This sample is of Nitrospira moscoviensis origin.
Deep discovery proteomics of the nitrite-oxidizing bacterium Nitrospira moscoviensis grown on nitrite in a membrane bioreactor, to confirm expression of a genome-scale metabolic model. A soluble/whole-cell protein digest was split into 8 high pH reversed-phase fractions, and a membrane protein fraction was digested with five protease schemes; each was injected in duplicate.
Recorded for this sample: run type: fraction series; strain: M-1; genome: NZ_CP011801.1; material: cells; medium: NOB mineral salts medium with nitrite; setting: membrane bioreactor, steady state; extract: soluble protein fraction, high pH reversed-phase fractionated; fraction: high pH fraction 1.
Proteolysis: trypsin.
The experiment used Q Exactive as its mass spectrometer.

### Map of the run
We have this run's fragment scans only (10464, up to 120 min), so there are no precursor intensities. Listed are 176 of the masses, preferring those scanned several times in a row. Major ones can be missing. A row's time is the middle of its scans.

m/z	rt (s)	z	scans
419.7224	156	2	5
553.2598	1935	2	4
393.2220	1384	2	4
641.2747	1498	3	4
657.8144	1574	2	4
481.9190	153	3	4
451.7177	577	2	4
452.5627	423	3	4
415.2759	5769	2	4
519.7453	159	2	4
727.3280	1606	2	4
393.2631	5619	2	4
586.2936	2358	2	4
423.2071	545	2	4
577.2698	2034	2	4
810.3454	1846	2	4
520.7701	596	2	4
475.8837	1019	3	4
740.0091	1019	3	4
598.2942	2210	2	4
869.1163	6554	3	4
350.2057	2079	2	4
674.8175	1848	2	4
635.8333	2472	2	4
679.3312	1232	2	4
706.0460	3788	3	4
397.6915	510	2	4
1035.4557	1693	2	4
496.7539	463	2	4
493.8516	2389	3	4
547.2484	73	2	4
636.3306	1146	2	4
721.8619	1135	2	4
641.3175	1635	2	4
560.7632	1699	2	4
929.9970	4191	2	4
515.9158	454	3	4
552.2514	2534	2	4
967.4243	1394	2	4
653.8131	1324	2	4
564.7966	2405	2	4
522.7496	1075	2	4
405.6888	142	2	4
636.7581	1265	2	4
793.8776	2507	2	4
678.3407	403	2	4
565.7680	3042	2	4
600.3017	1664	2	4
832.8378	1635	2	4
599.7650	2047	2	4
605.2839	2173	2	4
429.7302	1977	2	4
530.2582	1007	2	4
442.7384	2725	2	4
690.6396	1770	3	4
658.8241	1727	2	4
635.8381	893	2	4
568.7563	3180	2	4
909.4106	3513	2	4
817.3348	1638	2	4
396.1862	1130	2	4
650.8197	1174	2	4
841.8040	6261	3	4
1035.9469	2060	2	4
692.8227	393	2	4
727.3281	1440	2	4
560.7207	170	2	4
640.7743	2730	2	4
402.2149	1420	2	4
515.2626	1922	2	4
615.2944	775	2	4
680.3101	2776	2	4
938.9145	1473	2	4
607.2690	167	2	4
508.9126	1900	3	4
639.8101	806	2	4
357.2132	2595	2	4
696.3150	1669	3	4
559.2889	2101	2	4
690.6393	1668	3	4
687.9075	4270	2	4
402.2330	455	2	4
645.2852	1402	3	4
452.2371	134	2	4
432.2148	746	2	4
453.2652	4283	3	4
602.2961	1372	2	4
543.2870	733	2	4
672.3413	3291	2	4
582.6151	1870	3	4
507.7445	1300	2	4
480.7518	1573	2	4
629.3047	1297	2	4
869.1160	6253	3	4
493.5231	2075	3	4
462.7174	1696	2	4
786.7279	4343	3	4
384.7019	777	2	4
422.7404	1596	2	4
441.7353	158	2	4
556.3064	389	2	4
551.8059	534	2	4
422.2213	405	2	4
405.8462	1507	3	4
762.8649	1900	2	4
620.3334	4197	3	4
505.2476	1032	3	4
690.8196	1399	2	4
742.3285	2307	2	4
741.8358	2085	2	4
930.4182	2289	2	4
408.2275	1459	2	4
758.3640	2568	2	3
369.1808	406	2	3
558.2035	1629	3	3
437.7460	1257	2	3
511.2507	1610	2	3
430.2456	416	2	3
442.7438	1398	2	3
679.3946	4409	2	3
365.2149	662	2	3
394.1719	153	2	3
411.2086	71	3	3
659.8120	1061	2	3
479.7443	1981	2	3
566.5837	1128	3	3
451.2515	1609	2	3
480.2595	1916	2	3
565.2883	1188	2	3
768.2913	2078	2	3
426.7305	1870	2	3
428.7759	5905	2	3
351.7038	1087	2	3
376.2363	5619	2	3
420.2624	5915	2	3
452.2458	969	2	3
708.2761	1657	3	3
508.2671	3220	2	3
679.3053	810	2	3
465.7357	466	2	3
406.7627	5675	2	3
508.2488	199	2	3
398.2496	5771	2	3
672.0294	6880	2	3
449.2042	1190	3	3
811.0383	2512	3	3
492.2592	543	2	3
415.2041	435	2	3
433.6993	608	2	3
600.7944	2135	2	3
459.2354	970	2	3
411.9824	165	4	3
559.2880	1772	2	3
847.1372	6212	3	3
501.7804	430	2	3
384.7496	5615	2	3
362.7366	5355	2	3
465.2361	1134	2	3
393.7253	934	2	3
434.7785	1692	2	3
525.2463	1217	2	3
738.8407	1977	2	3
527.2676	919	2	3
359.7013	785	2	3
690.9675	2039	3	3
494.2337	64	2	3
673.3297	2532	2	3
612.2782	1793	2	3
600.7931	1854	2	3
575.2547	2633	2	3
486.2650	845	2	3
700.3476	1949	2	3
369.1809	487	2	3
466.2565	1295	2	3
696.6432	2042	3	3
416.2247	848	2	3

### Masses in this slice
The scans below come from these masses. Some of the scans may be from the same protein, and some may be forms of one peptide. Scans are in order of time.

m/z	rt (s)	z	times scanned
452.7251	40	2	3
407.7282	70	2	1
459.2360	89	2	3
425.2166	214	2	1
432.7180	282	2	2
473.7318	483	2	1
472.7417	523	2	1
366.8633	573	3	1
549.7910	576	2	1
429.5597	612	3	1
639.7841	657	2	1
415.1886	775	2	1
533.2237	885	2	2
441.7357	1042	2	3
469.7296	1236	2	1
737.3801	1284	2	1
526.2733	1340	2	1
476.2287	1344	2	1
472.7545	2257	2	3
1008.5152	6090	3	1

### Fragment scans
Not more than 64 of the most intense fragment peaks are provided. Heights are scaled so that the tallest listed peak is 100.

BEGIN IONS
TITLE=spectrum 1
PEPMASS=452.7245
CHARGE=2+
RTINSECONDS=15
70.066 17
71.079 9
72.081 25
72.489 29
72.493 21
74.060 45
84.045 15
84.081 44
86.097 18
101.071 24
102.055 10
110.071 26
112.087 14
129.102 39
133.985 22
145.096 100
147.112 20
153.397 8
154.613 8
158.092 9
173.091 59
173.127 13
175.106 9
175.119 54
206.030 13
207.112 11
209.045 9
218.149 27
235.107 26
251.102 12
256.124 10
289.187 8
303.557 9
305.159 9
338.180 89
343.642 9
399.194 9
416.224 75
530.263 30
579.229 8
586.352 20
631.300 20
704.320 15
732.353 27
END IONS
Identified fragments:
imm P	70.066
a1	74.060
imm R-NH3	112.087
a2	145.096
y1-NH3	158.092
b2	173.091
y1	175.119
b3-H2O	256.124
y4-NH3	399.194
y4	416.224
y5	530.263
y6	631.300
y7	732.353
Putative peptide: TATTNPSGR - 95%
From: histidine kinase (NITMOv2_4540, A0A0K2GJ87)

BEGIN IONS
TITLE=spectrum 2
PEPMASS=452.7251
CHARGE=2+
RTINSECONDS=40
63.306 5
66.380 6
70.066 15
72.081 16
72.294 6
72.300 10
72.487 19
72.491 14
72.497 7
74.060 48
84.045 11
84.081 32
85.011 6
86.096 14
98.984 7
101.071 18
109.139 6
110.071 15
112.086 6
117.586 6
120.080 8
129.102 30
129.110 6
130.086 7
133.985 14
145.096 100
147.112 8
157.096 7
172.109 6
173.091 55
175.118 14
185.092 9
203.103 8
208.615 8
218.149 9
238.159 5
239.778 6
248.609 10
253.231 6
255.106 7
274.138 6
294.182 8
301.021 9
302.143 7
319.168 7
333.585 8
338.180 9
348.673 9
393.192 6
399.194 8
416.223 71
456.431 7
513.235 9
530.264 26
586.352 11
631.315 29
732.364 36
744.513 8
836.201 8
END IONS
The same precursor as scan 1 and at about the same time. Recurring here: that scan's b2, y1, y4, y5, y6 and y7.
Identified fragments:
imm P	70.066
a1	74.060
imm R-NH3	112.086
a2	145.096
int. PS-CO	157.096
b2	173.091
y1	175.118
int. PS	185.092
int. TT	203.103
y4^2	208.615
b3	274.138
y3-NH3	302.143
y3	319.168
y4-NH3	399.194
y4	416.223
y5-NH3	513.235
y5	530.264
y6	631.315
y7	732.364
Putative peptide: TATTNPSGR - 99%
From: histidine kinase (NITMOv2_4540, A0A0K2GJ87)

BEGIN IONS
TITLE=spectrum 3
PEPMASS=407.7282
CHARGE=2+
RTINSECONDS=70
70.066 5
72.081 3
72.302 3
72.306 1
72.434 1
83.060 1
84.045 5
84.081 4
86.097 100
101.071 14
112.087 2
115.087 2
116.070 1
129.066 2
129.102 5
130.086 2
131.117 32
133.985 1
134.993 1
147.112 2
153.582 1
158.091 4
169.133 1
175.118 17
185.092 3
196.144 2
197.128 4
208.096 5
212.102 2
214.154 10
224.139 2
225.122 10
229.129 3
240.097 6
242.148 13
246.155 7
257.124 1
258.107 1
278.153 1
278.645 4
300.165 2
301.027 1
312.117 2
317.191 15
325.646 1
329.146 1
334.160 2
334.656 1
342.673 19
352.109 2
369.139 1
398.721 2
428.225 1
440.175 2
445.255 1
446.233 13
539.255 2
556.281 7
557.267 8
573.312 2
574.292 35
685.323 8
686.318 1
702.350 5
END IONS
Identified fragments:
imm Q-NH3	84.045
imm L/I	86.097
a1	101.071
imm R-NH3	112.087
y1-NH3	158.091
y1	175.118
a2	214.154
b2-H2O	224.139
b2-NH3	225.122
y2-NH3	229.129
b2	242.148
y2	246.155
int. QQ	257.124
y5-NH3^2	278.645
y3-NH3	300.165
y3	317.191
precursor-H2O^2	398.721
y4-NH3	428.225
y4	445.255
y5-NH3	556.281
y5	573.312
Putative peptide: QLQQAAR - 99%
From: histidine kinase (NITMOv2_4093, A0A0K2GHQ3)

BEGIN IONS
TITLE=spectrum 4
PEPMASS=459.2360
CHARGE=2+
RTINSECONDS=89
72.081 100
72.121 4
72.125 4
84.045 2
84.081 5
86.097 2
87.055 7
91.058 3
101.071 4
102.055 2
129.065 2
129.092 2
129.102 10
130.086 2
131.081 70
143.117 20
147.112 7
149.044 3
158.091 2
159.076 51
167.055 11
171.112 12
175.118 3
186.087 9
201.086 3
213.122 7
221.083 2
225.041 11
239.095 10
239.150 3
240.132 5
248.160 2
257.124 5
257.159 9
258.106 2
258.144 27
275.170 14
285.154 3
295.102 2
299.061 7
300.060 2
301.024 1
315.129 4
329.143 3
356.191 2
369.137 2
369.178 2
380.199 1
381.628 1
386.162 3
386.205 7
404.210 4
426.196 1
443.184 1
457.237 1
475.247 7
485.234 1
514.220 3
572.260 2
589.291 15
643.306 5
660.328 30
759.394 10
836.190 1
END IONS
Identified fragments:
imm V	72.081
imm E-H2O	84.045
imm K-NH3	84.081
imm N	87.055
imm Q	101.071
imm E	102.055
y1-H2O	129.102
y1-NH3	130.086
a2	131.081
int. AV-CO	143.117
y1	147.112
int. AN-CO	158.091
b2	159.076
int. AV	171.112
int. AN	186.087
int. AE	201.086
b3-H2O	240.132
int. ANA	257.124
y2-H2O	257.159
int. EQ	258.106
b3	258.144
y2	275.170
int. VAN	285.154
int. NAE	315.129
int. AEQ	329.143
int. AVAN	356.191
y7^2	380.199
int. ANAE	386.162
y3-H2O	386.205
y3	404.210
b5-NH3	426.196
int. NAEQ	443.184
y4-H2O	457.237
y4	475.247
y5-NH3	572.260
y5	589.291
b7	643.306
y6	660.328
y7	759.394
Putative peptide: SAVANAEQK - 99%
From: Large ribosomal subunit protein uL22 (rplV, A0A0K2G9U8)

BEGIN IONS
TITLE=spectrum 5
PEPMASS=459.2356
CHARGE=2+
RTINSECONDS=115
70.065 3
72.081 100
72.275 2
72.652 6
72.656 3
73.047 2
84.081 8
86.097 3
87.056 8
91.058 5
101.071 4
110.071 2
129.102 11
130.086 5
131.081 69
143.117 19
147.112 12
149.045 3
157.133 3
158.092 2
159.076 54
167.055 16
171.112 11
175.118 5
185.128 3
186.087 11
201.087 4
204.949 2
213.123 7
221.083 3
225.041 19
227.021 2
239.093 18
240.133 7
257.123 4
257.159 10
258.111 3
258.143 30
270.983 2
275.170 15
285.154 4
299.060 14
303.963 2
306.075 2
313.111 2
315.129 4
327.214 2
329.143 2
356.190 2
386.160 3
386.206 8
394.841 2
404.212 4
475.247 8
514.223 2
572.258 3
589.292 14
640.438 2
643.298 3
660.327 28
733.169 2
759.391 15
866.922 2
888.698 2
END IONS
The same precursor as scan 4 and at about the same time. Shared peaks include that scan's b7, y1, y2, y3, y4, y5, y6 and y7.
Identified fragments:
imm V	72.081
imm K-NH3	84.081
imm N	87.056
imm Q	101.071
y1-H2O	129.102
y1-NH3	130.086
a2	131.081
int. AV-CO	143.117
y1	147.112
int. AN-CO	158.092
b2	159.076
int. AV	171.112
int. AN	186.087
int. AE	201.087
b3-H2O	240.133
int. ANA	257.123
y2-H2O	257.159
b3	258.143
y2	275.170
int. VAN	285.154
int. NAE	315.129
int. AEQ	329.143
int. AVAN	356.190
y3	404.212
y4	475.247
y5-NH3	572.258
y5	589.292
b7	643.298
y6	660.327
y7	759.391
Putative peptide: SAVANAEQK - 99%
From: Large ribosomal subunit protein uL22 (rplV, A0A0K2G9U8)

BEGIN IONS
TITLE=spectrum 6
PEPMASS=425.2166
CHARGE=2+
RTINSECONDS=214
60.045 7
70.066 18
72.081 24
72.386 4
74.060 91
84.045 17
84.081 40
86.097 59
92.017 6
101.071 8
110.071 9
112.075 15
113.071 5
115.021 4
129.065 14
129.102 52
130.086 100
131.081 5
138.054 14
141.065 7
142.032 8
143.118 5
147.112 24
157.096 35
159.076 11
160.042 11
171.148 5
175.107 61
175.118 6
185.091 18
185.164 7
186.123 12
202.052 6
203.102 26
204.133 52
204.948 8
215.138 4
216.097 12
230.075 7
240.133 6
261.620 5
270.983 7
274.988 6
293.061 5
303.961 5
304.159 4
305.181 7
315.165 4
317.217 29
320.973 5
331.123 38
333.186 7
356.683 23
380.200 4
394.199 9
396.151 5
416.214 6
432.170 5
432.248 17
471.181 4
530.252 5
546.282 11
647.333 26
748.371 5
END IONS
Identified fragments:
a1	74.060
imm K-NH3	84.081
imm L/I	86.097
y1-H2O	129.102
y1-NH3	130.086
y1	147.112
a2	175.107
b2-H2O	185.091
y2-H2O	186.123
b2	203.102
y2	204.133
int. TN	216.097
int. ND	230.075
y6-H2O^2	315.165
y3	317.217
int. TND	331.123
precursor-H2O^2	416.214
int. TTND	432.170
y5	546.282
y6	647.333
Putative peptide: TTTNDIGK - 99%
From: Aminomethyltransferase (gcvT, A0A0K2G6S5)

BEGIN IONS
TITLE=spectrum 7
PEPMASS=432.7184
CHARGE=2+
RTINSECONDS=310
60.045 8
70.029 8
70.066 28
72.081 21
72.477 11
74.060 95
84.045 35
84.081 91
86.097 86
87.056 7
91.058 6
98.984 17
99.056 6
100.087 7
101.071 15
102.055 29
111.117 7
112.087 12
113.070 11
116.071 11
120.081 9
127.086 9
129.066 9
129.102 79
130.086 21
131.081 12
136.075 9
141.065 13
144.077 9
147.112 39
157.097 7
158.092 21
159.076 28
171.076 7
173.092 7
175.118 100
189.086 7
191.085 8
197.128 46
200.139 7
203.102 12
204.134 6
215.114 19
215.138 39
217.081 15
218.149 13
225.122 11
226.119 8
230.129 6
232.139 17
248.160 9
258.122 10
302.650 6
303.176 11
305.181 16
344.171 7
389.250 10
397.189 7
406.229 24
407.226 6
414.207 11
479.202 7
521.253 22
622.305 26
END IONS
Identified fragments:
imm S	60.045
imm T	74.060
imm E-H2O	84.045
imm K-NH3	84.081
imm L/I	86.097
a1	102.055
y1-H2O	129.102
y1-NH3	130.086
y1	147.112
y2-H2O	200.139
a2	215.138
y2	218.149
b2-H2O	225.122
y6-H2O^2	302.650
y3	305.181
y4	406.229
y5	521.253
y6	622.305
Putative peptide: ELTDTSAK - 98%
From: Uncharacterized protein (NITMOv2_1058, A0A0K2G9F8)

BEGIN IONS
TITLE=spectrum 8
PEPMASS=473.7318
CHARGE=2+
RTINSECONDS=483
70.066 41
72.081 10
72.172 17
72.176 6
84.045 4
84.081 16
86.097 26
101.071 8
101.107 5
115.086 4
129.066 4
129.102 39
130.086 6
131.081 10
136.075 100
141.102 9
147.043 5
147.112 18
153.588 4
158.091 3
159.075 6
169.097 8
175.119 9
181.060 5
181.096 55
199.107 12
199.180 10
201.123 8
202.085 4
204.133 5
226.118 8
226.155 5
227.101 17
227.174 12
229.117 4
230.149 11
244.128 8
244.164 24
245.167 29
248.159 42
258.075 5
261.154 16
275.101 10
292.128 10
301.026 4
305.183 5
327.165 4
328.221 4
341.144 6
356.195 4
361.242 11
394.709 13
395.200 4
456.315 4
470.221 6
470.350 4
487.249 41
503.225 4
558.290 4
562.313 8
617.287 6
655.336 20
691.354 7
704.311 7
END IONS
Identified fragments:
imm P	70.066
imm E-H2O	84.045
imm K-NH3	84.081
imm Q	101.071
imm K	101.107
y1-H2O	129.102
y1-NH3	130.086
imm Y	136.075
y1	147.112
y4^2	244.128
y2	261.154
b2-NH3	275.101
b2	292.128
int. PEN	341.144
y4-NH3	470.221
y4	487.249
y5	558.290
y6	655.336
Putative peptide: YQPAPENK - 80%
From: Uncharacterized protein (NITMOv2_0350, A0A0K2G753), if the peptide is right

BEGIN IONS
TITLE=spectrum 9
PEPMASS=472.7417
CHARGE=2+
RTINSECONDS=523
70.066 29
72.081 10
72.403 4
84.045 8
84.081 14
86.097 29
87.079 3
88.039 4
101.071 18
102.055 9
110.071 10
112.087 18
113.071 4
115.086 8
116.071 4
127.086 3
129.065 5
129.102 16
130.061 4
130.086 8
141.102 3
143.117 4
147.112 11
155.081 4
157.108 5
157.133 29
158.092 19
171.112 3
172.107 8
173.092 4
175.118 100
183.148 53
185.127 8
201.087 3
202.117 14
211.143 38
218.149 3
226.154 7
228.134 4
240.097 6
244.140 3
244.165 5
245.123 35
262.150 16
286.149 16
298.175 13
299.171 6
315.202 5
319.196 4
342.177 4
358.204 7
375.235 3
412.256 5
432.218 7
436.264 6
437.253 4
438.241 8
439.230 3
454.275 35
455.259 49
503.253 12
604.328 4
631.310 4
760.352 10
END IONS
Identified fragments:
imm E-H2O	84.045
imm L/I	86.097
imm Q	101.071
imm E	102.055
imm R-NH3	112.087
y1-H2O	157.108
a2	157.133
y1-NH3	158.092
y1	175.118
b2	185.127
y2-H2O	286.149
y4	432.218
y5	503.253
y6	631.310
y7	760.352
Putative peptide: AIEQAGAER - 90%; alternatively ALEQAGAER - 5%
From: histidine kinase (NITMOv2_4540, A0A0K2GJ87)

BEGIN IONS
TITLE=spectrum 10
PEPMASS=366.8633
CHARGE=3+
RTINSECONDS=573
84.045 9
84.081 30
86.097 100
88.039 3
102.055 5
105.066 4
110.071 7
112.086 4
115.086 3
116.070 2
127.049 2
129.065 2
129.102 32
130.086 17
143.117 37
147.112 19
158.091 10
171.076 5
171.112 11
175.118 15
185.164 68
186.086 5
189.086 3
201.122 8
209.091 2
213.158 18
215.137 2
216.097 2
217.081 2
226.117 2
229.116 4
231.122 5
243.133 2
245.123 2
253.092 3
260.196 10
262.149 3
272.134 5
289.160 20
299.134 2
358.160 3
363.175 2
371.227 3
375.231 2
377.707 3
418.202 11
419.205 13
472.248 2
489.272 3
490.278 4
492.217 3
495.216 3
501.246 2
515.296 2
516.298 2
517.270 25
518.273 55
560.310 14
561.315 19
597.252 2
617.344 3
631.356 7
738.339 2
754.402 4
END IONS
Identified fragments:
imm E-H2O	84.045
imm K-NH3	84.081
imm L/I	86.097
imm D	88.039
imm E	102.055
imm H	110.071
y1-H2O	129.102
y1-NH3	130.086
y1	147.112
a2	189.086
b2	217.081
y2	260.196
b5^2	299.134
int. DLE	358.160
y3-H2O	371.227
y6^2	377.707
int. HDLE	495.216
b5	597.252
y5	617.344
y6	754.402
Putative peptide: TDKHDLEIK - 99%
From: Translation initiation factor IF-3 (infC, A0A0K2G714)

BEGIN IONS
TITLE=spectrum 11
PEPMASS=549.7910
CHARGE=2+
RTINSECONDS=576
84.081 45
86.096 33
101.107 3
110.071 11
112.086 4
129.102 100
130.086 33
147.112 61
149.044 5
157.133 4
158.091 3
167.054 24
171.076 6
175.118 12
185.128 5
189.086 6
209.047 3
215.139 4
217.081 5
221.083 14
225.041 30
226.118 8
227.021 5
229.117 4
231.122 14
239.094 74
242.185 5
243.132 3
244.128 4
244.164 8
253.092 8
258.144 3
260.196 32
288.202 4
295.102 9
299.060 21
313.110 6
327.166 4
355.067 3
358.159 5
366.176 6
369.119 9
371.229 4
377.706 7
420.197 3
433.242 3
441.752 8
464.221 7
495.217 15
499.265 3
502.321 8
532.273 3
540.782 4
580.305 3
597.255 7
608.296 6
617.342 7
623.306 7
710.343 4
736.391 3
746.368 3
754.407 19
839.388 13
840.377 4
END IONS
Same neutral mass as scan 10, in a different charge state and at about the same time. The peaks in common include that scan's b2, b5, y1, y2, y5, y6 and y6^2.
Identified fragments:
imm K-NH3	84.081
imm L/I	86.096
imm K	101.107
imm H	110.071
y1-H2O	129.102
y1-NH3	130.086
y1	147.112
a2	189.086
b2	217.081
y2-H2O	242.185
y2	260.196
b3-H2O	327.166
int. DLE	358.159
int. HDL	366.176
y3-H2O	371.229
y6^2	377.706
b7^2	420.197
y7-NH3^2	433.242
y7^2	441.752
b4-H2O	464.221
int. HDLE	495.217
y8^2	499.265
y4	502.321
precursor-H2O^2	540.782
b5	597.255
y5	617.342
b6	710.343
y6-H2O	736.391
y6	754.407
b7	839.388
Putative peptide: TDKHDLEIK - 99%
From: Translation initiation factor IF-3 (infC, A0A0K2G714)

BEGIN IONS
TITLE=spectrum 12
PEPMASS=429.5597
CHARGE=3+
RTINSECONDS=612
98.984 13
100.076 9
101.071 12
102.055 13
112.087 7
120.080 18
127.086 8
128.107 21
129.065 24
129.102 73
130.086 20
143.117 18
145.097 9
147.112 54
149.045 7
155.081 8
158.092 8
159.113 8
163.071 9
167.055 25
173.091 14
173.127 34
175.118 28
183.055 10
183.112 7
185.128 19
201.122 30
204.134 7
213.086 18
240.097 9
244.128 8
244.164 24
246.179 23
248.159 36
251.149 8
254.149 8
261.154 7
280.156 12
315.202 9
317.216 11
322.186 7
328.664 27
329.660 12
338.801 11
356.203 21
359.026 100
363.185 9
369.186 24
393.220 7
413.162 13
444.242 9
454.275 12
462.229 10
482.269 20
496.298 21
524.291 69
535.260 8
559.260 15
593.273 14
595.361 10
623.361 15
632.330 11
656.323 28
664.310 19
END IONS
Identified fragments:
a1	101.071
imm E	102.055
imm R-NH3	112.087
y1-H2O	129.102
y1-NH3	130.086
y1	147.112
y3-H2O^2	173.091
y2	248.159
b3	356.203
y3	363.185
a5	496.298
b5	524.291
y5	593.273
a6	595.361
b6	623.361
y6	664.310
Putative peptide: QRAPAVATEDTK - 99%
From: Uncharacterized protein (NITMOv2_1058, A0A0K2G9F8)

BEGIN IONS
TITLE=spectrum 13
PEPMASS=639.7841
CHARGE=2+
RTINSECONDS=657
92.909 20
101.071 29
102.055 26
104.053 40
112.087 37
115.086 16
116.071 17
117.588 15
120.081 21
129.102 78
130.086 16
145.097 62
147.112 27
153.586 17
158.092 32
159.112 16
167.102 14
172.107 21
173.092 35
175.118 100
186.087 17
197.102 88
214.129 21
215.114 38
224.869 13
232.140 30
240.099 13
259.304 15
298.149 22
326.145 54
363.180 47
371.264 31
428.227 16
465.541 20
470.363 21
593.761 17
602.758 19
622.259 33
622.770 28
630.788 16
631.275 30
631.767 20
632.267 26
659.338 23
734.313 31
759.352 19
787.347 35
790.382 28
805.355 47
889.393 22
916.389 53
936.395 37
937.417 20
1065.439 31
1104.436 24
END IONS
Identified fragments:
imm Q	101.071
imm E	102.055
imm M	104.053
imm R-NH3	112.087
y1-NH3	158.092
y1	175.118
int. AN	186.087
b2-NH3	197.102
b2	214.129
y2-NH3	215.114
y2	232.140
b3-NH3	326.145
y3	363.180
y10-NH3^2	602.758
precursor-H2O^2	630.788
precursor-NH3^2	631.275
y6	734.313
a7	759.352
b7	787.347
y7	805.355
b8	916.389
y8	936.395
y9	1065.439
b10	1104.436
Putative peptide: GREMANQEMGR - 99%
From: Translation initiation factor IF-3 (infC, A0A0K2G714)

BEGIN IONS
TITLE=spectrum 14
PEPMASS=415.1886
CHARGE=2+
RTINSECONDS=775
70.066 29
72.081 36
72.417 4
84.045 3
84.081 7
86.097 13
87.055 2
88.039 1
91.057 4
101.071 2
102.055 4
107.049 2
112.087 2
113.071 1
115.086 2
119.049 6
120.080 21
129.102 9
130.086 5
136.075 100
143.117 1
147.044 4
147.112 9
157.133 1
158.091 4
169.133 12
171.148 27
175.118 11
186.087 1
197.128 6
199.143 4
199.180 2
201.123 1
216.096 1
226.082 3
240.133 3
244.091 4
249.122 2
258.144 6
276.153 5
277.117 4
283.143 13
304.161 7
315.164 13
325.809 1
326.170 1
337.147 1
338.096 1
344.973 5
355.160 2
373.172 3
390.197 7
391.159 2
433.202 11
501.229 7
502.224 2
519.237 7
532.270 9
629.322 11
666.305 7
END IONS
Identified fragments: no ion series assigned
Putative peptide: unassigned

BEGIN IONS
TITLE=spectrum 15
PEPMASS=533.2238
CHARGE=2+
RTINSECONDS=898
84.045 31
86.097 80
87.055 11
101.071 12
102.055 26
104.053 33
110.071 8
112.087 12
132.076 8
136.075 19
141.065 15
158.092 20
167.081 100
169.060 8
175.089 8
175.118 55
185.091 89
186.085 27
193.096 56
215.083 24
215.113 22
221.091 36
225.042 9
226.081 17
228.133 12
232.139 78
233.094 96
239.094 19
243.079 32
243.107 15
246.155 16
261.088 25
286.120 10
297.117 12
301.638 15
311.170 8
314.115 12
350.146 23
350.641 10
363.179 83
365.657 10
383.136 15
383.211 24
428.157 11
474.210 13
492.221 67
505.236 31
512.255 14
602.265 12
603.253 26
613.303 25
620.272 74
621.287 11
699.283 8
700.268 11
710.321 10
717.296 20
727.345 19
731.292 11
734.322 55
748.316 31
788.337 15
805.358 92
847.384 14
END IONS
Relative to scan 13, the neutral mass is about 213.12 Da lighter. The peaks in common include scan 13's y1, y2, y3, y6 and y7.
Identified fragments:
imm E-H2O	84.045
imm N	87.055
imm Q	101.071
a1	102.055
imm M	104.053
imm R-NH3	112.087
y1-NH3	158.092
y1	175.118
int. AN	186.085
y2-NH3	215.113
y2	232.139
a2	233.094
b2-H2O	243.079
int. NQ	243.107
b2	261.088
y5-H2O^2	301.638
b3-H2O	314.115
y3	363.179
b4-H2O	428.157
y4-H2O	474.210
y4	492.221
y5-H2O	602.265
y5-NH3	603.253
y6-NH3	717.296
y6	734.322
y7-NH3	788.337
y7	805.358
Putative peptide: EMANQEMGR - 99%
From: Translation initiation factor IF-3 (infC, A0A0K2G714)

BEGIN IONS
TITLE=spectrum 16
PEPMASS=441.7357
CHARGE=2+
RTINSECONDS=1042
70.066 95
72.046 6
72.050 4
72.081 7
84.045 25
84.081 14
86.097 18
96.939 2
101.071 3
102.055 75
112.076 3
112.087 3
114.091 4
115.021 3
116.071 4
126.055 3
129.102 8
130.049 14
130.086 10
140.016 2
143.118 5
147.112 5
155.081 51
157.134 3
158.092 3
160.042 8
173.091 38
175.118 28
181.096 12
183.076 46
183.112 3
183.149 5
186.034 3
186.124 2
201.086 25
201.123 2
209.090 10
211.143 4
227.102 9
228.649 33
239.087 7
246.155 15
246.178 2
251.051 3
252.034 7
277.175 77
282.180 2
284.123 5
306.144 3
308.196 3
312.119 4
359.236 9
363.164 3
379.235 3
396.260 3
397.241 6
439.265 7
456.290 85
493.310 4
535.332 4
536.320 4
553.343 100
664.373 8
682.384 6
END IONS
Identified fragments:
imm P	70.066
imm E-H2O	84.045
imm L/I	86.097
a1	102.055
imm R-NH3	112.087
y1-NH3	158.092
a2	173.091
y1	175.118
b2-H2O	183.076
int. PL-CO	183.149
b2	201.086
int. EP-H2O	209.090
int. PL	211.143
int. EP	227.102
y4^2	228.649
y2	246.155
y5^2	277.175
int. PLA	282.180
int. PPL	308.196
b3-H2O	312.119
y3	359.236
int. PPLA	379.235
y4-NH3	439.265
y4	456.290
y5-NH3	536.320
y5	553.343
y6-H2O	664.373
y6	682.384
Putative peptide: EAEPPLAR - 99%
From: Uncharacterized protein (NITMOv2_1058, A0A0K2G9F8)

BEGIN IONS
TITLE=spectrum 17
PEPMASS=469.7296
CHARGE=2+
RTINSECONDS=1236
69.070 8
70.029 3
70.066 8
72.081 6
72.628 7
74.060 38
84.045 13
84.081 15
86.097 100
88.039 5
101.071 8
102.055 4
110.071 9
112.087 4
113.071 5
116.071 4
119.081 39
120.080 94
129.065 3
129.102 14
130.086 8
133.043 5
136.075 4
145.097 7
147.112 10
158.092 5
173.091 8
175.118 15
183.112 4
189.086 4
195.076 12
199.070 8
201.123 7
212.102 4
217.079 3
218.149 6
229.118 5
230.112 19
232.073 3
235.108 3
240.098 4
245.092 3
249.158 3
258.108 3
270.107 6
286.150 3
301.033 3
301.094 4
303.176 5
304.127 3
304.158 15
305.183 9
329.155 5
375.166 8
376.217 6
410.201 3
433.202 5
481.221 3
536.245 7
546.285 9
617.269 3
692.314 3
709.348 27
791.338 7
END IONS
Identified fragments:
a1	74.060
imm E-H2O	84.045
imm L/I	86.097
imm Q	101.071
imm E	102.055
imm R-NH3	112.087
imm Y	136.075
y1-NH3	158.092
y1	175.118
b2-H2O	212.102
b2	230.112
y2-H2O	286.150
y2	304.158
b3-H2O	375.166
y6-H2O^2	410.201
y3	433.202
y4	546.285
y5-NH3	692.314
y5	709.348
Putative peptide: TQYLEER - 99%
From: Acyl-CoA thioester hydrolase YbgC (ybgC, A0A0K2GJG0)

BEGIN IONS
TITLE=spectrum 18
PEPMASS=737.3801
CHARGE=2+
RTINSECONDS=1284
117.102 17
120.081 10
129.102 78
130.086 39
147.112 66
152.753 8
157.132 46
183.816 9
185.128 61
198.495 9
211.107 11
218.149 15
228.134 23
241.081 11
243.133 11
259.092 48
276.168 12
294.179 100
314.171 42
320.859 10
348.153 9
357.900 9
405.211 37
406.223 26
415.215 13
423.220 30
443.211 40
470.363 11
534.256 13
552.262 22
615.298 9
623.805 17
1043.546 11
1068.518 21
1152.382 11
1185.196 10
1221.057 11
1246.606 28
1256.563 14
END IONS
Relative to scan 7, the neutral mass is about 609.32 Da heavier. Recurring here: that scan's y1, y2 and y4.
Identified fragments:
y1-H2O	129.102
y1-NH3	130.086
y1	147.112
b2-NH3	211.107
y2	218.149
b2	228.134
y4	406.223
y11-NH3^2	615.298
y11^2	623.805
b9	1068.518
y11	1246.606
Putative peptide: VQPERELTDTSAK - 65%
From: Uncharacterized protein (NITMOv2_1058, A0A0K2G9F8), if the peptide is right

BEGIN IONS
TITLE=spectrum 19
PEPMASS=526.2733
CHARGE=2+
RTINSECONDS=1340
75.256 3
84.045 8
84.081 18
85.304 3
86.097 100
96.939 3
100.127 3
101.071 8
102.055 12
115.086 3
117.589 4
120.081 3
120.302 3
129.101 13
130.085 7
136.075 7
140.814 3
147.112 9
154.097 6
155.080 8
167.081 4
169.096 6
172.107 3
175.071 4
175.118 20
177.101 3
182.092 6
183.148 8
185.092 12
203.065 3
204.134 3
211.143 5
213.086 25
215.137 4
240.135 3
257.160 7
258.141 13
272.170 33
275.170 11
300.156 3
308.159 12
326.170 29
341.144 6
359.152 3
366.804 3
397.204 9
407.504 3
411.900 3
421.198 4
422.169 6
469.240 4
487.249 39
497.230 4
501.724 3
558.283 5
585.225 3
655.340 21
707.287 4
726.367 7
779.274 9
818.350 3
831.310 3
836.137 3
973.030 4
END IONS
Identified fragments:
imm Q-NH3	84.045
imm K-NH3	84.081
imm L/I	86.097
imm Q	101.071
y1-H2O	129.101
y1-NH3	130.085
y1	147.112
int. AP	169.096
int. PL-CO	183.148
a2	185.092
int. PL	211.143
b2	213.086
int. APA	240.135
y2-H2O	257.160
y2-NH3	258.141
y2	275.170
b3-H2O	308.159
b3	326.170
int. PDQ	341.144
b4	397.204
y4-H2O	469.240
y4	487.249
y5	558.283
y6	655.340
y7	726.367
Putative peptide: DPLAPAPDQK - 99%
From: histidine kinase (NITMOv2_4093, A0A0K2GHQ3)

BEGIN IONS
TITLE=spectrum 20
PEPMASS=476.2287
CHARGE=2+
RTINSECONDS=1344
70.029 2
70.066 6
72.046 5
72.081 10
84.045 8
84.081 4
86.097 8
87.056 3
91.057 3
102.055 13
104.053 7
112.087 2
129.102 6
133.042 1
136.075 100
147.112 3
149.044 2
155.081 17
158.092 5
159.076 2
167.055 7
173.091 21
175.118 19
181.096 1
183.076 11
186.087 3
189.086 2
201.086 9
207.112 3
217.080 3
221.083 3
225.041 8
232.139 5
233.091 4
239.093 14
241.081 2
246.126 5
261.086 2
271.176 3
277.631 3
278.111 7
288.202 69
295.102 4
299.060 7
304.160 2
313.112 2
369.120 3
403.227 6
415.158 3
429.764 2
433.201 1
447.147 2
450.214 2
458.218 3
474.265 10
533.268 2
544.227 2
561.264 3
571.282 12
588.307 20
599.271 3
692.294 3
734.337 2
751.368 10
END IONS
Identified fragments:
imm E-H2O	84.045
imm L/I	86.097
imm N	87.056
a1	102.055
imm R-NH3	112.087
imm Y	136.075
y1-NH3	158.092
a2	173.091
y1	175.118
b2-H2O	183.076
int. NA	186.087
b2	201.086
y2-NH3	271.176
int. YN	278.111
y2	288.202
y3	403.227
y4	474.265
y5-NH3	571.282
y5	588.307
y6-NH3	734.337
y6	751.368
Putative peptide: EAYNADLR - 99%
From: Lipoprotein LPP20-like domain-containing protein (NITMOv2_3175, A0A0K2GFE9)

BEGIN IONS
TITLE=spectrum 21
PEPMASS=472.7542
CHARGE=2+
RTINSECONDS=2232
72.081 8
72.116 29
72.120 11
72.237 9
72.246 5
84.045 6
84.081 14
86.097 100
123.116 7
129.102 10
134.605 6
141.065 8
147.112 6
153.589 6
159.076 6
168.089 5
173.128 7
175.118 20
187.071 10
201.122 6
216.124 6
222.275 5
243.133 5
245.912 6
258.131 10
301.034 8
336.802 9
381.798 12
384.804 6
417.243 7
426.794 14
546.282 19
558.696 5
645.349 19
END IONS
Identified fragments:
imm V	72.081
imm E-H2O	84.045
imm L/I	86.097
a2	159.076
y1	175.118
b2	187.071
int. EL	243.133
y3	417.243
y4	546.282
y5	645.349
Putative peptide: ADIVELER - 98%
From: histidine kinase (NITMOv2_4540, A0A0K2GJ87)

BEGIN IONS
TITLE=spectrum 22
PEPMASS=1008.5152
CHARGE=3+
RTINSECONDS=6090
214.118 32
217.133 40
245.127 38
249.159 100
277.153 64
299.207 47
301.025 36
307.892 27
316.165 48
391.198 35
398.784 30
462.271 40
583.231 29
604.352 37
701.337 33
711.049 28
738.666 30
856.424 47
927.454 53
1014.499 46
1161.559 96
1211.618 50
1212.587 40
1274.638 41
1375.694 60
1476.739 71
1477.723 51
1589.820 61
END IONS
Identified fragments:
int. VGG	214.118
int. PF-CO	217.133
int. PF	245.127
a2	249.159
b2	277.153
y3-NH3	316.165
int. FAAT	391.198
y8	856.424
y9	927.454
y10	1014.499
y11	1161.559
y12	1274.638
y13	1375.694
y14	1476.739
y15	1589.820
Putative peptide: LYVGGLPFAATESQLTTLFSAHGTVESAR - 90%
From: Putative RNA-binding protein RbpA (rbpA, A0A0K2G8D2)

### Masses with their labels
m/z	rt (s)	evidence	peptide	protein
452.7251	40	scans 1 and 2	TATTNPSGR	histidine kinase (A0A0K2GJ87)
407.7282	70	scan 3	QLQQAAR	histidine kinase (A0A0K2GHQ3)
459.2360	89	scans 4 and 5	SAVANAEQK	rplV
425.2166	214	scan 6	TTTNDIGK	gcvT
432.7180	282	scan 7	ELTDTSAK	Uncharacterized protein (A0A0K2G9F8)
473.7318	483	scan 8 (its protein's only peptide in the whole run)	YQPAPENK (uncertain)	Uncharacterized protein (A0A0K2G753), if the peptide is right (rests on one peptide)
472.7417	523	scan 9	AIEQAGAER	histidine kinase (A0A0K2GJ87)
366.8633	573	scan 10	TDKHDLEIK	infC
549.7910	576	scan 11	TDKHDLEIK	infC
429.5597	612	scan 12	QRAPAVATEDTK	Uncharacterized protein (A0A0K2G9F8)
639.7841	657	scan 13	GREMANQEMGR	infC
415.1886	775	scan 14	not assigned	-
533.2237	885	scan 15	EMANQEMGR	infC
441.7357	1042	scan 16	EAEPPLAR	Uncharacterized protein (A0A0K2G9F8)
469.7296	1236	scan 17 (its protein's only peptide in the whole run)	TQYLEER	ybgC (rests on one peptide)
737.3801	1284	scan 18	VQPERELTDTSAK (uncertain)	Uncharacterized protein (A0A0K2G9F8), if the peptide is right
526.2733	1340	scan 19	DPLAPAPDQK	histidine kinase (A0A0K2GHQ3)
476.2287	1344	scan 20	EAYNADLR	Lipoprotein LPP20-like domain-containing protein (A0A0K2GFE9)
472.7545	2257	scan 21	ADIVELER	histidine kinase (A0A0K2GJ87)
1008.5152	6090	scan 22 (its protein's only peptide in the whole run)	LYVGGLPFAATESQLTTLFSAHGTVESAR	rbpA (rests on one peptide)

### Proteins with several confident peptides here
- Scans 1, 2, 9 and 21: 3 peptides of histidine kinase (NITMOv2_4540, A0A0K2GJ87). These scans cover residues 2-10, 54-62 and 89-96 of its 685 residues.
- Scans 3 and 19: 2 peptides of histidine kinase (NITMOv2_4093, A0A0K2GHQ3). These scans cover residues 382-388 and 526-535 of its 830 residues.
- Scans 7, 12 and 16: 3 peptides of Uncharacterized protein (NITMOv2_1058, A0A0K2G9F8). These scans cover residues 113-124, 149-156 and 164-171 of its 479 residues. Scan 18 may belong here too.
- Scans 10, 11, 13 and 15: 3 peptides of Translation initiation factor IF-3 (infC, A0A0K2G714). These scans cover residues 88-96 and 118-128 of its 163 residues.